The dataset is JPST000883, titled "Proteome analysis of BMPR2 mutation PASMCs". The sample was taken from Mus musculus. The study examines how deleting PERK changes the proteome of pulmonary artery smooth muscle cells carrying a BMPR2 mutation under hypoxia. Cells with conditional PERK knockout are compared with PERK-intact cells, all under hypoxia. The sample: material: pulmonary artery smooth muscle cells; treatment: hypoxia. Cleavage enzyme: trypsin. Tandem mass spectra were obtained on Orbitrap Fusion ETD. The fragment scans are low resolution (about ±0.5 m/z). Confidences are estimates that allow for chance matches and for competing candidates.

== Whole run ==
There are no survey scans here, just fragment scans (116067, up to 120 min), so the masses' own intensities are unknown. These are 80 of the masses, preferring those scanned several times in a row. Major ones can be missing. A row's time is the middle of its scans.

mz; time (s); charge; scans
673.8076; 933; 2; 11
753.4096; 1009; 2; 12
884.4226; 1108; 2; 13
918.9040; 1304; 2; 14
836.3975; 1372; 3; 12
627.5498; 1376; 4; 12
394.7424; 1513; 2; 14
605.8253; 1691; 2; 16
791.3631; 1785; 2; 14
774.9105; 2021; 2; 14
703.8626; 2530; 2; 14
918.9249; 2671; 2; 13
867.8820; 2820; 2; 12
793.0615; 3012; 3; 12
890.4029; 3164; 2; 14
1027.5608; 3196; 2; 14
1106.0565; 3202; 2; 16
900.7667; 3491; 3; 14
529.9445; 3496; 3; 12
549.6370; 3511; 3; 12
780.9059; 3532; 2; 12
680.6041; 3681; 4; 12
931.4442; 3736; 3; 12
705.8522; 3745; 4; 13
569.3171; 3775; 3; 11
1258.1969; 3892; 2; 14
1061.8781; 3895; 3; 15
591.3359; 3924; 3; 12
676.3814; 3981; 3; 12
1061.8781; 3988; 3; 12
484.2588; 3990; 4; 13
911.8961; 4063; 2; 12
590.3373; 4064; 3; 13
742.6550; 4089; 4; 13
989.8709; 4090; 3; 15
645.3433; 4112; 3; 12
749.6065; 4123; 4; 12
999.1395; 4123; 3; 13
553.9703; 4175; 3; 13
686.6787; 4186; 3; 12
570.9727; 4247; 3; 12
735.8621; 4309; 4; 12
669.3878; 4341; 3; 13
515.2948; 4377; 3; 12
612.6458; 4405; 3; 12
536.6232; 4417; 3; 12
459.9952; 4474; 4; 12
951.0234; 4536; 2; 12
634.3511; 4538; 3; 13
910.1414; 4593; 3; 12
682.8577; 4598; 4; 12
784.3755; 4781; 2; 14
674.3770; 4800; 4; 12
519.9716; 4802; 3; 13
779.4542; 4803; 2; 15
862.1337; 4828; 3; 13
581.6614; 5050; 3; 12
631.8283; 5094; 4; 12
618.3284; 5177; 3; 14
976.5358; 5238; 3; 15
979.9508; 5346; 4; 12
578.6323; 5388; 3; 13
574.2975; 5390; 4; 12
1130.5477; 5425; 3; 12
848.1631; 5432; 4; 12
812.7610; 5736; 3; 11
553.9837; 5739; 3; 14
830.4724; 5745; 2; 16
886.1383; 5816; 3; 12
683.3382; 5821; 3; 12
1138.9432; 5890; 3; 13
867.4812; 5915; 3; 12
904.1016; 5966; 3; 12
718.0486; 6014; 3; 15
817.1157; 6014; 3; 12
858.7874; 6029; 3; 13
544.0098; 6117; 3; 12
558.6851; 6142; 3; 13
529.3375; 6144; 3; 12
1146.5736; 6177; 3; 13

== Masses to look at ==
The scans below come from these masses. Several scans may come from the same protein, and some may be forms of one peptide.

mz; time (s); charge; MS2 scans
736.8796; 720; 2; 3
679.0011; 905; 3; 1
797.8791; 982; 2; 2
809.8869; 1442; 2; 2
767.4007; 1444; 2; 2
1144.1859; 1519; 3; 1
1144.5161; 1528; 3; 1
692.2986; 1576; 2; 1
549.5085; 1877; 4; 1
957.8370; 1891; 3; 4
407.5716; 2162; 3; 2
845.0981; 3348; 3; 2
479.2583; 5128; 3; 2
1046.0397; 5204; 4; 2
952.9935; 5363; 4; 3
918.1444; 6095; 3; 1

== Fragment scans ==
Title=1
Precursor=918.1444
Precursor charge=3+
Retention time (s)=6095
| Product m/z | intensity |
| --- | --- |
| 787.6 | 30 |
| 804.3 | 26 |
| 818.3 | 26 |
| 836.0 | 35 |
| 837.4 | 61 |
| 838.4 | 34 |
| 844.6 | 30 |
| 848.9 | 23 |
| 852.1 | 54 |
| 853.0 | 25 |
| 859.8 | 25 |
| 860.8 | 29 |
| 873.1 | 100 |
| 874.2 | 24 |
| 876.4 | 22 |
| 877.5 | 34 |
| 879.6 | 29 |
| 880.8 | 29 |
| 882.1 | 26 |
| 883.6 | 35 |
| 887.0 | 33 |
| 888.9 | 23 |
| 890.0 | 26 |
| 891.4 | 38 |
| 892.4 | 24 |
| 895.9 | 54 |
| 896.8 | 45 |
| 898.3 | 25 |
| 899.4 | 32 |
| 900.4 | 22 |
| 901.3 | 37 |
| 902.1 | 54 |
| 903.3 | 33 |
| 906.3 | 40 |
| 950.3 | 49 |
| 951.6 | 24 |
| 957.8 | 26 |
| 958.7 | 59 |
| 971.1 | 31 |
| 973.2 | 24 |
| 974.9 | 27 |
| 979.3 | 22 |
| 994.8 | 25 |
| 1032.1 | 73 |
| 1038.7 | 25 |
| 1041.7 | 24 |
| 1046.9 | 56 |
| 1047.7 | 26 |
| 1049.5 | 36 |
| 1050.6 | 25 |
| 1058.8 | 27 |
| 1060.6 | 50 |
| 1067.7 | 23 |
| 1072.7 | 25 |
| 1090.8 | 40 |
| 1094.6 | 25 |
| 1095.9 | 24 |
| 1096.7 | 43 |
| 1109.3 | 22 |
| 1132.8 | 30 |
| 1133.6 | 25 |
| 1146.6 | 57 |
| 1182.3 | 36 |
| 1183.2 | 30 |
Suggested sequence: unassigned

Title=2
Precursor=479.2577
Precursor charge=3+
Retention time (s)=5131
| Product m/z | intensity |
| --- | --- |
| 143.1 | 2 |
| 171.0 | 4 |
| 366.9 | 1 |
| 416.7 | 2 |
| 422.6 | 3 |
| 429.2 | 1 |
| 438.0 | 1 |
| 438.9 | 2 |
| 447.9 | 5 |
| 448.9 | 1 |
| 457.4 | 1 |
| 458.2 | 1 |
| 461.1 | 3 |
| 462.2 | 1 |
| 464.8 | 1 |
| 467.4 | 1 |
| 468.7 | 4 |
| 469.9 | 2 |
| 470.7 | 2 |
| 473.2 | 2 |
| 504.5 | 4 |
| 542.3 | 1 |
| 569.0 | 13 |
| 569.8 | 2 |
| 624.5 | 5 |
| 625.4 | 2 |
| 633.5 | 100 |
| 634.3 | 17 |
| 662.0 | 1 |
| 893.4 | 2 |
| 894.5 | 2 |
Suggested sequence: IGEGYLYPNPGKK (99%)
Labelled peaks: 143.1 = a_2+, 171.0 = b_2+, 422.6 = y_11+++, 504.5 = b_9++, 569.0 = y_10++, 624.5 = y_11-H2O++, 633.5 = y_11++, 893.4 = b_8+

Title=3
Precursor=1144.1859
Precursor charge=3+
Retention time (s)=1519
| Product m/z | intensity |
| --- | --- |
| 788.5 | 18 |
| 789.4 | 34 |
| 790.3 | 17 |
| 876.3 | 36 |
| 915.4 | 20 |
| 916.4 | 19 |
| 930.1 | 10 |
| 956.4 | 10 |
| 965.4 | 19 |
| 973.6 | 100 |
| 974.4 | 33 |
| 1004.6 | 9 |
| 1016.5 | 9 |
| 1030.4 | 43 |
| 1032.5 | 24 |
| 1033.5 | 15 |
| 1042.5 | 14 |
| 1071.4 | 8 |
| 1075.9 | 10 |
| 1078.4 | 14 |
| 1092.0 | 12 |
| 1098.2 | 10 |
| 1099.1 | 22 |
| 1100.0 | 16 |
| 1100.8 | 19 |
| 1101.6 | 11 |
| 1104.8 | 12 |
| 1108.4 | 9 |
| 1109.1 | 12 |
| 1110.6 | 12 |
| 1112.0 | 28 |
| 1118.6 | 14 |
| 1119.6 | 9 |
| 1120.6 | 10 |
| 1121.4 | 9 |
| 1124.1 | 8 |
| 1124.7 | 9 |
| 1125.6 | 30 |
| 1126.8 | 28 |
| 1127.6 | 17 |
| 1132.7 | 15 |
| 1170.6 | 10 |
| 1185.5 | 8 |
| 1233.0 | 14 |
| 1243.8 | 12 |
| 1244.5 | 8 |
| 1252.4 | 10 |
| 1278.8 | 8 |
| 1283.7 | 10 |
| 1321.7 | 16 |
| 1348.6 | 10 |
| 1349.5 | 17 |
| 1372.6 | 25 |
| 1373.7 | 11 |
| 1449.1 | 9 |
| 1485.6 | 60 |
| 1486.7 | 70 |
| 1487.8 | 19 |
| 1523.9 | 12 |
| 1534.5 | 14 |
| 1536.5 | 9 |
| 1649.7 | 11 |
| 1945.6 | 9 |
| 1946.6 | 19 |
Suggested sequence: GKQADVADQQTTELPAENGETENQSPASEEEK (90%)
Labelled peaks: 789.4 = y_7+, 790.3 = y_7+ isotope, 876.3 = y_8+, 973.6 = y_18++, 1004.6 = y_9+, 1030.4 = y_19++, 1042.5 = b_20++, 1118.6 = y_10+, 1119.6 = y_10+ isotope, 1125.6 = y_31+++ or b_11-NH3+, 1321.7 = b_25++, 1348.6 = y_12+, 1372.6 = b_13+, 1373.7 = b_13+ isotope, 1449.1 = b_28++, 1485.6 = b_14+, 1486.7 = b_14+ isotope, 1523.9 = y_28++, 1534.5 = y_14+, 1945.6 = y_18+

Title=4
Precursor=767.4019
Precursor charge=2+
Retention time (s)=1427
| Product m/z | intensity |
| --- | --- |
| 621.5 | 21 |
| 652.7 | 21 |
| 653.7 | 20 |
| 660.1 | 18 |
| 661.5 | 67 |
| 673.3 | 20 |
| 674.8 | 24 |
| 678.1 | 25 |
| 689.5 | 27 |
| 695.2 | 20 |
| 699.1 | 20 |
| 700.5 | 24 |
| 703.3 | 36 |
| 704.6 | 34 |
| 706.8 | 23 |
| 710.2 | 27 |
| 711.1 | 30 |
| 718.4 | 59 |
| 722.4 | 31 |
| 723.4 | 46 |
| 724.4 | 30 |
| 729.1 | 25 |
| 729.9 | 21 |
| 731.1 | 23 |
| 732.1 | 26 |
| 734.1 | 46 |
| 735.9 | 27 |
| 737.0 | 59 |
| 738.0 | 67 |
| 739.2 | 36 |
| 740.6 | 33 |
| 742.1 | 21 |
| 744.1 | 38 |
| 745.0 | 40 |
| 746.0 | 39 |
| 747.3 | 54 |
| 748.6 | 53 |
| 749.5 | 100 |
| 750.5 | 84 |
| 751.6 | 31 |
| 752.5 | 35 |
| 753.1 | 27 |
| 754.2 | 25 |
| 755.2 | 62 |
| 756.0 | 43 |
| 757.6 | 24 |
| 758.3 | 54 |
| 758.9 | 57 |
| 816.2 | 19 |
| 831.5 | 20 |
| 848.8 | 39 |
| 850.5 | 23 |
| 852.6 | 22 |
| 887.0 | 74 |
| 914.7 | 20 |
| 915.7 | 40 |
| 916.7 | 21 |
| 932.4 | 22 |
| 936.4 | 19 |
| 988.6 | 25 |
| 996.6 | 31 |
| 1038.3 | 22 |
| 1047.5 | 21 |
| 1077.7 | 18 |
Suggested sequence: VLNC[Carbamidomethyl]DTISQVKEK (90%)
Labelled peaks: 661.5 = y_11++, 703.3 = b_6+, 718.4 = y_6+, 758.3 = precursor-H2O++, 831.5 = y_7+, 932.4 = y_8+, 1047.5 = y_9+

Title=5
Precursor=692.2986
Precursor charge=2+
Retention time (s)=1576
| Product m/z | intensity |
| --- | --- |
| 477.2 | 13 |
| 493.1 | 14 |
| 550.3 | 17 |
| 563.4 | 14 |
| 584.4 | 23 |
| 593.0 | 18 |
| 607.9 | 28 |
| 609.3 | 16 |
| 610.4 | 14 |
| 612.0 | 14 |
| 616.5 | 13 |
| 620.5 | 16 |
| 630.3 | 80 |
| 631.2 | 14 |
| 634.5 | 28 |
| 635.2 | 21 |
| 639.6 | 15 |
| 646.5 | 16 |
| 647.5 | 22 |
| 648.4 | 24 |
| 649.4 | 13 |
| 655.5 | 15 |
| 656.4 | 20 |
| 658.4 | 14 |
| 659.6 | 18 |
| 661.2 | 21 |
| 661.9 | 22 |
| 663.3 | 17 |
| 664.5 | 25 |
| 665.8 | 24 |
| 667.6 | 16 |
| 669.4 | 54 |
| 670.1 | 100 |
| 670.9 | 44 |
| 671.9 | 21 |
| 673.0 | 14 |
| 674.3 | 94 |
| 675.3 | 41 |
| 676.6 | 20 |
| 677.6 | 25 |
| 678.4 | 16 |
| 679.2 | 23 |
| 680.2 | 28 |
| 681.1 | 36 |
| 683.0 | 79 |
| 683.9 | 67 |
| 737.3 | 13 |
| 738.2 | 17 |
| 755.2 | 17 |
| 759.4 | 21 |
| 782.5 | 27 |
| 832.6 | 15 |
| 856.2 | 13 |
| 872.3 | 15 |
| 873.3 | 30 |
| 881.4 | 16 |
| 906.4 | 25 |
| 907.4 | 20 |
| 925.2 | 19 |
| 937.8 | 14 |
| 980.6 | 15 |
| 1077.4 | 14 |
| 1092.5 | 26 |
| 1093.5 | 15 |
Suggested sequence: C[Carbamidomethyl]MSVNLSDSDKQ (90%)
Labelled peaks: 477.2 = y_4+, 679.2 = y_6+, 683.0 = precursor-H2O++, 906.4 = y_8+, 1092.5 = y_10+, 1093.5 = y_10+ isotope

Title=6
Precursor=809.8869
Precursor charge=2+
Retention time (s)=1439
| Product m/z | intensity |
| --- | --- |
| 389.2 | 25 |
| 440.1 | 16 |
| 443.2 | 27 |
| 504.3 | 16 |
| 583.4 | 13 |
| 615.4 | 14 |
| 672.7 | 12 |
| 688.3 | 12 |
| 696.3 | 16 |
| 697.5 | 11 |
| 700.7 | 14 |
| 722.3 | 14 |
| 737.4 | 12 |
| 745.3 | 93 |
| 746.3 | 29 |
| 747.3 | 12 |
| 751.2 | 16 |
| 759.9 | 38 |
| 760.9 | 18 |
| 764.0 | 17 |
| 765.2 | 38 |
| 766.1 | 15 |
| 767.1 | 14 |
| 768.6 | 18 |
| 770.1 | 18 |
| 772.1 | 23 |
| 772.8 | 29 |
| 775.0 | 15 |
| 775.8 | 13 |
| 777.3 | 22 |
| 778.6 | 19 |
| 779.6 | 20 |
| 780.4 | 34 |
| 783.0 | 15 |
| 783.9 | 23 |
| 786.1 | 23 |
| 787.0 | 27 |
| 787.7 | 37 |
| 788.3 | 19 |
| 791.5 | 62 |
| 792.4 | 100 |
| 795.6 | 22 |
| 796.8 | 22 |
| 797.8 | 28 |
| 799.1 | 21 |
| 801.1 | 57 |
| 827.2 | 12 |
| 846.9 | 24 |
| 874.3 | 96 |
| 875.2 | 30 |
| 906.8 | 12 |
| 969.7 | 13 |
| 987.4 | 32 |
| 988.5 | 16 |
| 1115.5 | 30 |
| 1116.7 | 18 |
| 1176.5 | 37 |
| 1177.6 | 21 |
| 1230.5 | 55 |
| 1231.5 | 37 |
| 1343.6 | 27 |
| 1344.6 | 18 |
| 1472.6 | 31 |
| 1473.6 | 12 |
Suggested sequence: GGRGDTGSADIQDLEK (99%)
Labelled peaks: 389.2 = y_3+, 443.2 = b_5+, 504.3 = y_4+, 688.3 = b_8+, 745.3 = y_6+, 746.3 = y_6+ isotope, 801.1 = precursor-H2O++, 874.3 = b_10+, 875.2 = b_10+ isotope, 987.4 = b_11+, 988.5 = b_11+ isotope, 1115.5 = b_12+, 1116.7 = b_12+ isotope, 1176.5 = y_11+, 1177.6 = y_11+ isotope, 1230.5 = b_13+, 1231.5 = b_13+ isotope, 1343.6 = b_14+, 1344.6 = b_14+ isotope, 1472.6 = b_15+, 1473.6 = b_15+ isotope

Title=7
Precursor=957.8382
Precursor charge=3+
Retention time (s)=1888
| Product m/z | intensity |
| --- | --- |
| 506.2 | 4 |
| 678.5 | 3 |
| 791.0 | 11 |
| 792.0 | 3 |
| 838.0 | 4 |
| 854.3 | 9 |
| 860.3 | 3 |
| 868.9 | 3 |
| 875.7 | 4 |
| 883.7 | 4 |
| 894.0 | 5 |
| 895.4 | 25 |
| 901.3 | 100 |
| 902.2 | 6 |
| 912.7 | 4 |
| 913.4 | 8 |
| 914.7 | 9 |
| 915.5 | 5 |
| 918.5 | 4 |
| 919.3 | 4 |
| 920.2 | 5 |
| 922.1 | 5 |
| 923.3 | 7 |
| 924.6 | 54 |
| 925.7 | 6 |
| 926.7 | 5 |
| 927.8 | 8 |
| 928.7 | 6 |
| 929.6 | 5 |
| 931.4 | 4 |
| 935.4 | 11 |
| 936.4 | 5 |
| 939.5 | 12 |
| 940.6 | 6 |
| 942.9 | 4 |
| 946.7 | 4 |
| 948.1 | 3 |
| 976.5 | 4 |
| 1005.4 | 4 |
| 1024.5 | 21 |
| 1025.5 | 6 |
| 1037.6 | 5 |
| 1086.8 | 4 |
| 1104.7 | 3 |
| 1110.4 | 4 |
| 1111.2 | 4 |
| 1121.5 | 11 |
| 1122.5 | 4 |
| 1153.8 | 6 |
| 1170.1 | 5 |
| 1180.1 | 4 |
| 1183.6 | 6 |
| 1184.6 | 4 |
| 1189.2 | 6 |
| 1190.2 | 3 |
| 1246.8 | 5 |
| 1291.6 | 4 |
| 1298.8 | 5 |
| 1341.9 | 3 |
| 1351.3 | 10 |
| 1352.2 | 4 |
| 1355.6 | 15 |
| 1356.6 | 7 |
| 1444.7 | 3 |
Suggested sequence: AVPLNASKQDGPLPKPHSVSLNDTETR (90%)
Labelled peaks: 506.2 = y_4+, 791.0 = y_14++, 901.3 = y_25+++, 924.6 = y_17++, 935.4 = y_8+, 936.4 = y_8+ isotope, 1024.5 = b_10+, 1025.5 = b_10+ isotope, 1121.5 = y_10+, 1122.5 = y_10+ isotope, 1153.8 = y_21++, 1183.6 = b_23++, 1189.2 = y_22++, 1291.6 = b_13+, 1298.8 = b_25++, 1351.3 = y_25++, 1355.6 = y_12+, 1356.6 = y_12+ isotope

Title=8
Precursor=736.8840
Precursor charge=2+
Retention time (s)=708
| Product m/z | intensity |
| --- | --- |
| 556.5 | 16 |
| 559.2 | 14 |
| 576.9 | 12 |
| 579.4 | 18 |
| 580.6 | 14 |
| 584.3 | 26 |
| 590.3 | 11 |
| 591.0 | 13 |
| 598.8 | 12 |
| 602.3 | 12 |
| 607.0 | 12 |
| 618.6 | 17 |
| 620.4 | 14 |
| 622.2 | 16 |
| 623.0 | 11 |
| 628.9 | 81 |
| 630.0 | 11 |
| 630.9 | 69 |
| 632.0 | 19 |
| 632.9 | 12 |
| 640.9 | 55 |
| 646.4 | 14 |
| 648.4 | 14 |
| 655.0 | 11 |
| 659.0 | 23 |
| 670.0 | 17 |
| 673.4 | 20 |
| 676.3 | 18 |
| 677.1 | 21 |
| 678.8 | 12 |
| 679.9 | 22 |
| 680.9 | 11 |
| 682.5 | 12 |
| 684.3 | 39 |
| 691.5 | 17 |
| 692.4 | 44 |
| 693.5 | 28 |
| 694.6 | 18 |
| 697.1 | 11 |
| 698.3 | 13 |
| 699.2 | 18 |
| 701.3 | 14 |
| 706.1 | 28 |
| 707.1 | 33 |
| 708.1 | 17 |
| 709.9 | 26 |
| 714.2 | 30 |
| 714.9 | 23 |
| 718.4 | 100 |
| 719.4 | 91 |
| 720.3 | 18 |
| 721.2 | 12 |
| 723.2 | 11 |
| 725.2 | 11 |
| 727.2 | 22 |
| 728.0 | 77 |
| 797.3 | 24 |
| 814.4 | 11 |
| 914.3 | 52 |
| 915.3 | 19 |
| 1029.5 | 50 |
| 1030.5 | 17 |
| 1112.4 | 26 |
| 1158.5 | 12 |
Suggested sequence: SEVKDTHSEVTLK (99%)
Labelled peaks: 559.2 = b_5+, 579.4 = y_10++, 628.9 = y_11++, 676.3 = y_6+, 728.0 = precursor-H2O++, 797.3 = b_7+, 914.3 = y_8+, 915.3 = y_8+ isotope, 1029.5 = y_9+, 1030.5 = y_9+ isotope, 1112.4 = b_10+

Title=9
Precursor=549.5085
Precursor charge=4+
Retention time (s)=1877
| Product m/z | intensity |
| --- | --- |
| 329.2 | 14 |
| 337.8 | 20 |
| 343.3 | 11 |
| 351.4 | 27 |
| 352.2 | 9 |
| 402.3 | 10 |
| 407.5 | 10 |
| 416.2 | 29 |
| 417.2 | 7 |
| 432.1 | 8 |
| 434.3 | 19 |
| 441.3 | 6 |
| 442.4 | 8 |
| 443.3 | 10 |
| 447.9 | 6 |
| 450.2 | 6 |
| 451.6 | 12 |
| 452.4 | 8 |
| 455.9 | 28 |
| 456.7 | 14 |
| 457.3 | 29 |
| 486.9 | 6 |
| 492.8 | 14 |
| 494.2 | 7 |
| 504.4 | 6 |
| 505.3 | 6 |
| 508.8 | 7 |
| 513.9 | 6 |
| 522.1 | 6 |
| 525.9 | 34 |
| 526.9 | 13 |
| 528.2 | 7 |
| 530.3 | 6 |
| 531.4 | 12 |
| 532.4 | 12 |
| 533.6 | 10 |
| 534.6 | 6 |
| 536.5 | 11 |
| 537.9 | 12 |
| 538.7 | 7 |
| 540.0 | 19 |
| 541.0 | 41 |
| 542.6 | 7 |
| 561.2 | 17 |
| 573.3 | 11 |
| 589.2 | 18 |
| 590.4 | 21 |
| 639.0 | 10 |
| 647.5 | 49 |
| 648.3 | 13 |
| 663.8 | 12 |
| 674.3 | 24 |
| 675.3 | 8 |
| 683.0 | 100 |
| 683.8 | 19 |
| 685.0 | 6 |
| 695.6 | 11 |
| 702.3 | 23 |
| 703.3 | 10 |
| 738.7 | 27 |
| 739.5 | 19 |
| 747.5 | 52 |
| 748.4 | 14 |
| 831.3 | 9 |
Suggested sequence: SHYSNIEANESEEVRQFR (99%)
Labelled peaks: 416.2 = b_7++, 450.2 = y_3+, 508.8 = b_9++, 525.9 = y_8++, 573.3 = b_10++, 589.2 = b_5+, 590.4 = y_9++, 647.5 = y_10++, 683.0 = y_11++, 702.3 = b_6+, 703.3 = b_6+ isotope, 747.5 = y_12++, 831.3 = b_7+

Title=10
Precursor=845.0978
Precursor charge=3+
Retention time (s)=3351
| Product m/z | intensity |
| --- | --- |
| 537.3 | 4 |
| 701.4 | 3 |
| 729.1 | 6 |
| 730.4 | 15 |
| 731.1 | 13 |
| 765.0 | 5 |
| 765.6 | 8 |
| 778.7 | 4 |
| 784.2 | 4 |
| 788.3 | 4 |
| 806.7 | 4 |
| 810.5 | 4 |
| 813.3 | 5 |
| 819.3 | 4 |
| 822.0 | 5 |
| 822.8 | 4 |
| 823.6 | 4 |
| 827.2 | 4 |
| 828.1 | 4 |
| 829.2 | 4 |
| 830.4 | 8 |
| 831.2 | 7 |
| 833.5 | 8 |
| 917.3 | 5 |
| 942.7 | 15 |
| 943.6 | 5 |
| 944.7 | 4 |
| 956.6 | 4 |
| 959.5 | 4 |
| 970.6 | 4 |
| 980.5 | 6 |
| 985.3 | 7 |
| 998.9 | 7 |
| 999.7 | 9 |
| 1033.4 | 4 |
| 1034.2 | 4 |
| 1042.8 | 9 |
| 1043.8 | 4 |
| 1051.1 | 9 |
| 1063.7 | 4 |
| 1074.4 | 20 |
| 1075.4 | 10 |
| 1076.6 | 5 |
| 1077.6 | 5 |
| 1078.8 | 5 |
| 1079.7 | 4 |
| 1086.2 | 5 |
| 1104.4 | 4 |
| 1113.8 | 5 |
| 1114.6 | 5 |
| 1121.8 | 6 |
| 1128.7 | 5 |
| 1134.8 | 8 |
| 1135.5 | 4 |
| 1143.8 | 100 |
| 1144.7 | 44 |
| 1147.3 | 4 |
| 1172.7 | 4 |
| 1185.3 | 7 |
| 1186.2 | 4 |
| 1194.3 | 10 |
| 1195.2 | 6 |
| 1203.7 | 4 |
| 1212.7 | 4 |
Suggested sequence: TVSRQEEEDLLRVEAQLSSDTK (99%)
Labelled peaks: 537.3 = y_5+, 701.4 = b_6+, 730.4 = y_13++, 830.4 = b_7+, 942.7 = b_16++, 959.5 = b_8+, 1042.8 = b_18++, 1074.4 = b_9+, 1075.4 = b_9+ isotope, 1143.8 = b_20++, 1194.3 = b_21++

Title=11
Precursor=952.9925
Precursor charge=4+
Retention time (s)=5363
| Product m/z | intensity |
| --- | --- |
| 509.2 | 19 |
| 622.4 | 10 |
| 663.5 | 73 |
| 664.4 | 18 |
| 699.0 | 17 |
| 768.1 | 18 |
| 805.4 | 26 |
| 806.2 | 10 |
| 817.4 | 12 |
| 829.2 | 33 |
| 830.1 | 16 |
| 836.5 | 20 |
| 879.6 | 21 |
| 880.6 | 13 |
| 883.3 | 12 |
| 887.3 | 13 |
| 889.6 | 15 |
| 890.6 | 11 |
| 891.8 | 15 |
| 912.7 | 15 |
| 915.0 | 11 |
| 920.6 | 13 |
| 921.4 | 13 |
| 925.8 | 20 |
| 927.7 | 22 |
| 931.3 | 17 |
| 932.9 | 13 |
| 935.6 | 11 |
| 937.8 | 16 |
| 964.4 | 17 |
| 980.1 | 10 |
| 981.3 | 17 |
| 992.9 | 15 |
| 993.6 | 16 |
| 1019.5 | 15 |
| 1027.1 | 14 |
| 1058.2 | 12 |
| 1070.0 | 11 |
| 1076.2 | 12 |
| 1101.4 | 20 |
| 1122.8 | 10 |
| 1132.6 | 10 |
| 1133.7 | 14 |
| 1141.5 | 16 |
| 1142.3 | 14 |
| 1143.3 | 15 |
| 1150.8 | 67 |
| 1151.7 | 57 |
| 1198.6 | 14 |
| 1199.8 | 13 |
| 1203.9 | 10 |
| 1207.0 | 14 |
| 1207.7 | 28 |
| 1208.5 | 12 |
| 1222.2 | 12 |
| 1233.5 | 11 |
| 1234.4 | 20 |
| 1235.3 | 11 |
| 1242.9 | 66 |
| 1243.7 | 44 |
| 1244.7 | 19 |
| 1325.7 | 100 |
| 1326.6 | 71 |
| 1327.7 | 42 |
Suggested sequence: VAADTFTALKNPNAMLVNLEEGLAPTYQDVLYQAK (90%)
Labelled peaks: 509.2 = y_4+, 622.4 = y_5+, 663.5 = y_11++, 699.0 = y_12++ or b_14-H2O++, 836.5 = y_7+, 879.6 = b_17++, 964.4 = y_8+, 992.9 = b_19++, 1076.2 = y_19++, 1132.6 = b_11+ or y_20++, 1150.8 = b_22++, 1242.9 = b_24++, 1325.7 = y_11+, 1326.6 = y_11+ isotope

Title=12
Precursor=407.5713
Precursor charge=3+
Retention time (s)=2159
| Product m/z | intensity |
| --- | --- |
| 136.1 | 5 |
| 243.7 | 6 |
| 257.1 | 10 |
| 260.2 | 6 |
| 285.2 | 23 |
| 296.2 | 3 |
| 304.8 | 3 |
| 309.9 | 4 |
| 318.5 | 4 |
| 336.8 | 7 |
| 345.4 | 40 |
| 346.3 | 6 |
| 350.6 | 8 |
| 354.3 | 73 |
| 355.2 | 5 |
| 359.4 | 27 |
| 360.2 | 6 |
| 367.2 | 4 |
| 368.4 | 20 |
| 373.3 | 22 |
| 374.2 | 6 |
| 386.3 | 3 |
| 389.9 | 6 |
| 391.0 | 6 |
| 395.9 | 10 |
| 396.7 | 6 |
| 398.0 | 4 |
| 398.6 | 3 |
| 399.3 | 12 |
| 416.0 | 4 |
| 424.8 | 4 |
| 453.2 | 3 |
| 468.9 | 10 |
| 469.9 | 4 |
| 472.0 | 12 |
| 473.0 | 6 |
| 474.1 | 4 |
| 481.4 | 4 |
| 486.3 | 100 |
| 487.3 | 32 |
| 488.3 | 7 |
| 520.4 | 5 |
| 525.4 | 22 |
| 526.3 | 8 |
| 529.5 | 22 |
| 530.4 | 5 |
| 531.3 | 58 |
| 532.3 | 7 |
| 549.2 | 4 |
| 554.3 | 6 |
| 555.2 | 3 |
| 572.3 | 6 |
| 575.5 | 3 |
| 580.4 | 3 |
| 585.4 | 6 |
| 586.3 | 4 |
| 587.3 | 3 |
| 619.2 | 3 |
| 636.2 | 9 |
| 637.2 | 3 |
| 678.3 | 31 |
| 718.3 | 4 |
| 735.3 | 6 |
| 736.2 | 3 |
Suggested sequence: RDTNVLVYIK (55%) or something unlisted (45%)
Labelled peaks: 136.1 = imm. Y, 260.2 = y_2+, 345.4 = a_3+, 373.3 = b_3+, 374.2 = b_3+ isotope

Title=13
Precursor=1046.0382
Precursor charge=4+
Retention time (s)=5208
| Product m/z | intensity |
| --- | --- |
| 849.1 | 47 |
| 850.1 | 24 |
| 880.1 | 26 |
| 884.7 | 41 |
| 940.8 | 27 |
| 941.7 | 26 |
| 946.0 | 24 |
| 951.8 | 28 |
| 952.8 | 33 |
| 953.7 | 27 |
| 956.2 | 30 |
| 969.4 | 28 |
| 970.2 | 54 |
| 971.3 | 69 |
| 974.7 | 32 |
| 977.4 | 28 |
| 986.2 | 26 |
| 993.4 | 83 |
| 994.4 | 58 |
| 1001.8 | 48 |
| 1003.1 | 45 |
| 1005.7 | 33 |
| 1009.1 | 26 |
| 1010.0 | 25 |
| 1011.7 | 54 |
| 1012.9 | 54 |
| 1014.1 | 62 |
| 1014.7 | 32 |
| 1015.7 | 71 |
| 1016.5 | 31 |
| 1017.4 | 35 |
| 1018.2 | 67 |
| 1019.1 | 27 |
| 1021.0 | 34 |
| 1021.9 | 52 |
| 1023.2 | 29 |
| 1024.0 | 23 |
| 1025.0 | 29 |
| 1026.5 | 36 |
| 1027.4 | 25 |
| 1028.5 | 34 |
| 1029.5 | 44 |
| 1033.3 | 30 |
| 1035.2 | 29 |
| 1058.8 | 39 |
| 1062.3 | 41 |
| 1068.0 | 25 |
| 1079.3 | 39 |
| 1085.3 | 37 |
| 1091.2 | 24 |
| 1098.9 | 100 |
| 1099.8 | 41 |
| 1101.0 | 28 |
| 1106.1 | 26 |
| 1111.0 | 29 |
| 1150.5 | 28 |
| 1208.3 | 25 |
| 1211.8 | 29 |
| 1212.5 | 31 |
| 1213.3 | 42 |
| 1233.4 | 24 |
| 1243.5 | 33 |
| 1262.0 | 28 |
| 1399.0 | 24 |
Suggested sequence: VAADTFTALKNPNAMLVNLEEGLAPTYQDVLYQAKQDK selected as M+1 (70%) or VAADTFTALKNPNAMLVNLEEGLAPTYQDVLYQAKQ[Deamidated]DK (5%) or something unlisted (25%)
Labelled peaks, assuming the first: 993.4 = y_8+ or b_19++, 1098.9 = y_19++, 1150.5 = b_22++, 1262.0 = y_22++

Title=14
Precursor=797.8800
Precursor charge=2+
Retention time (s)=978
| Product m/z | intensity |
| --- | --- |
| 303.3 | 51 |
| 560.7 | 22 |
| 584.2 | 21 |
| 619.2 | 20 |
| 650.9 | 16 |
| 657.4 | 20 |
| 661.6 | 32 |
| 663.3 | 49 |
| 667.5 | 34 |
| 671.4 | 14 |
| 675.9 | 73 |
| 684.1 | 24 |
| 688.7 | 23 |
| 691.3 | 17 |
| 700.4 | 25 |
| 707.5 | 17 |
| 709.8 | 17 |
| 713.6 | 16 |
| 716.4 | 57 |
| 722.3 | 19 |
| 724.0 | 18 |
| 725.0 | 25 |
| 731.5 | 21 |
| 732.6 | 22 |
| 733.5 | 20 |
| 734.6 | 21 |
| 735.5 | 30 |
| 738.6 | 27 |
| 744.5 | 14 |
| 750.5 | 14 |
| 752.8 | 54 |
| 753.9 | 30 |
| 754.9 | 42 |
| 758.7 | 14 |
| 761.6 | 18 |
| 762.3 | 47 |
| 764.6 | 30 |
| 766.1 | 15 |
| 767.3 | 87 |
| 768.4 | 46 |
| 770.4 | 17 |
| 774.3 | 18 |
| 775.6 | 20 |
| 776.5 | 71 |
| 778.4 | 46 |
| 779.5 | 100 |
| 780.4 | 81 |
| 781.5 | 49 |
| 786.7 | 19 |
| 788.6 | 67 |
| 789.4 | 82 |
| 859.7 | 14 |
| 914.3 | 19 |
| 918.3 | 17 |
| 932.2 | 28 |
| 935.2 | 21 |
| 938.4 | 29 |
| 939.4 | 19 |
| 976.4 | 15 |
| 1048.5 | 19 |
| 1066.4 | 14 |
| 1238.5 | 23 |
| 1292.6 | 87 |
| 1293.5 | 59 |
Suggested sequence: MILGNKC[Carbamidomethyl]DMNDKR (99%)
Labelled peaks: 303.3 = y_2+, 619.2 = y_10++, 657.4 = b_6+, 663.3 = y_5+, 675.9 = y_11++, 732.6 = y_12++, 778.4 = y_6+, 788.6 = precursor-H2O++, 938.4 = y_7+, 939.4 = y_7+ isotope, 1048.5 = y_8-H2O+, 1066.4 = y_8+, 1292.6 = b_11+, 1293.5 = b_11+ isotope

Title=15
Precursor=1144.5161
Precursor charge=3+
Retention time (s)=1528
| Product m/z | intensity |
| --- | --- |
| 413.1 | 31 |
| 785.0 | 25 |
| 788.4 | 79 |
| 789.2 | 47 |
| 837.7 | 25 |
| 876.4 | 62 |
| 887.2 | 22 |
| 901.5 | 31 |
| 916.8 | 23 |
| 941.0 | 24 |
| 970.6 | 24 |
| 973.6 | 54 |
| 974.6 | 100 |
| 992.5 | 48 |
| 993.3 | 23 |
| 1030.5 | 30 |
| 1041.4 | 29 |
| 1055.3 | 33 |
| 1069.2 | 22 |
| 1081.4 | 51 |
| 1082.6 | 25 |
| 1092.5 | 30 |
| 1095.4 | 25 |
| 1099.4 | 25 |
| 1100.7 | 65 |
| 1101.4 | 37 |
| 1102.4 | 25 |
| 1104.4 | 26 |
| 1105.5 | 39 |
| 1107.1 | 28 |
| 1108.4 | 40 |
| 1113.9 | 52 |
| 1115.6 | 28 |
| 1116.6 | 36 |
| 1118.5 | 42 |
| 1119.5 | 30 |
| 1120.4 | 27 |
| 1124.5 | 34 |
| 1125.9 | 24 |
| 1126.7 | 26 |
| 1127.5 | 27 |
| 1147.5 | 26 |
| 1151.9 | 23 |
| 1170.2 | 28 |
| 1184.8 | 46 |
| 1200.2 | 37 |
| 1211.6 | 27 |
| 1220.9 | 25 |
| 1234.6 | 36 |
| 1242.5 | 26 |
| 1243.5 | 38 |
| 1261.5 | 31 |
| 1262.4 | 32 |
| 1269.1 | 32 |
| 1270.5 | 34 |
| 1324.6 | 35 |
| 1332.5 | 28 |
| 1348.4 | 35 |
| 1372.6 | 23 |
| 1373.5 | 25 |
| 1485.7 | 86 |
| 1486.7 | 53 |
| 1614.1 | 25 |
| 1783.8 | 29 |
Suggested sequence: GKQADVADQQTTELPAEN[Deamidated]GETENQSPASEEEK (30%) or GKQADVADQQTTELPAENGETENQSPASEEEK selected as M+1 (25%) or GKQADVADQQTTELPAENGETEN[Deamidated]QSPASEEEK (20%) or GKQADVADQQTTELPAENGETENQ[Deamidated]SPASEEEK (10%) or something unlisted (15%)
Labelled peaks, assuming the first: 876.4 = y_8+, 973.6 = y_18++, 1030.5 = y_19++, 1041.4 = b_10+, 1095.4 = y_20++, 1118.5 = y_10+, 1119.5 = y_10+ isotope, 1124.5 = b_11-H2O+, 1243.5 = b_12+, 1348.4 = y_12+, 1372.6 = b_13+, 1485.7 = b_14+, 1486.7 = b_14+ isotope

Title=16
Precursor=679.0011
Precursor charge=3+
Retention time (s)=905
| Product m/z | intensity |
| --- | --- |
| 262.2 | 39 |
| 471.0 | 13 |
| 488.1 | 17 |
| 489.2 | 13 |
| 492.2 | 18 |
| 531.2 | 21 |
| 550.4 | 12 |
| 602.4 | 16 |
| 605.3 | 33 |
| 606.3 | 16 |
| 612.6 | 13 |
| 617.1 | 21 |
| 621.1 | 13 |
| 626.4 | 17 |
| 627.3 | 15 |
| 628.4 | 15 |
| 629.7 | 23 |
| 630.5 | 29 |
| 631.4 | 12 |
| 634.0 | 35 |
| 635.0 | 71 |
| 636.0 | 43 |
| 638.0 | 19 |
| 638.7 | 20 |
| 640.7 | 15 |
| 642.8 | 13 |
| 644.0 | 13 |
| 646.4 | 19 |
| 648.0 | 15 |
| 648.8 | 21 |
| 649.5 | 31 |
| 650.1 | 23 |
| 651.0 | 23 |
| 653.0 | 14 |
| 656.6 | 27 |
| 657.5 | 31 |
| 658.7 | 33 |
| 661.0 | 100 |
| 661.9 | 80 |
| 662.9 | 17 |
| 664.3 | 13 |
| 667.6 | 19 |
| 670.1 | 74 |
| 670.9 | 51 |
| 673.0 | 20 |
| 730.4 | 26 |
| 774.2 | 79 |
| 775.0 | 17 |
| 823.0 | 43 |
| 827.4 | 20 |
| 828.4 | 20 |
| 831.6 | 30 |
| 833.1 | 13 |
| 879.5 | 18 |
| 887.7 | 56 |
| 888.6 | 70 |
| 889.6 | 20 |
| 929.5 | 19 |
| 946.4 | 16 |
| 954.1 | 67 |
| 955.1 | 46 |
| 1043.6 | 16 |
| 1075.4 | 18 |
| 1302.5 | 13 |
Suggested sequence: KMNDSNSSGAGGPVKITESR (99%)
Labelled peaks: 262.2 = y_2+, 492.2 = y_4+, 602.4 = b_13++, 605.3 = y_5+, 606.3 = y_5+ isotope, 621.1 = b_19+++ or y_13-H2O++, 642.8 = b_14-H2O++, 730.4 = y_15++, 774.2 = y_16++, 823.0 = b_17++, 831.6 = y_17++, 887.7 = b_18++, 888.6 = y_18++, 929.5 = y_8+, 954.1 = y_19++, 1043.6 = y_10+, 1302.5 = b_14+

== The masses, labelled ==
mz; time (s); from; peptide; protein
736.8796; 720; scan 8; SEVKDTHSEVTLK; Ikbip
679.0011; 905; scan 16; KMNDSNSSGAGGPVKITESR; Rab8b
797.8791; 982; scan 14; MILGNKC[Carbamidomethyl]DMNDKR; Rab8b
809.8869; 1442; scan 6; GGRGDTGSADIQDLEK; Srprb
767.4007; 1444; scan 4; VLNC[Carbamidomethyl]DTISQVKEK; Plxnb2
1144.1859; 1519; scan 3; GKQADVADQQTTELPAENGETENQSPASEEEK; Hmgn1
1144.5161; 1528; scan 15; GKQADVADQQTTELPAEN[Deamidated]GETENQSPASEEEK (modification uncertain); Hmgn1
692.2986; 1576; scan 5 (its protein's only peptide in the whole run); C[Carbamidomethyl]MSVNLSDSDKQ; Grem2 (rests on one peptide)
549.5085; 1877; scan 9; SHYSNIEANESEEVRQFR; Capns1
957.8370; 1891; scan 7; AVPLNASKQDGPLPKPHSVSLNDTETR; Vapa
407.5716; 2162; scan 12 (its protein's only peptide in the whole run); RDTNVLVYIK (uncertain); St7 (or a close relative), if the peptide is right (rests on one peptide)
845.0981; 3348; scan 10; TVSRQEEEDLLRVEAQLSSDTK; Ikbip
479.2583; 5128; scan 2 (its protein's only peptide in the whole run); IGEGYLYPNPGKK; Gjb5 (rests on one peptide)
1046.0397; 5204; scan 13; VAADTFTALKNPNAMLVNLEEGLAPTYQDVLYQAKQDK selected as M+1 (uncertain); Iqgap1, if the peptide is right
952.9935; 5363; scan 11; VAADTFTALKNPNAMLVNLEEGLAPTYQDVLYQAK; Iqgap1
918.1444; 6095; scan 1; unknown; -

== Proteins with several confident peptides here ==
- Scans 8 and 10: 2 peptides of Inhibitor of nuclear factor kappa-B kinase-interacting protein (Ikbip, Q9DBZ1). These scans cover residues 172-184 and 212-233 of its 373 residues.
- Scans 14 and 16: 2 peptides of Ras-related protein Rab-8B (Rab8b, P61028). These scans cover residues 117-129 and 176-195 of its 207 residues.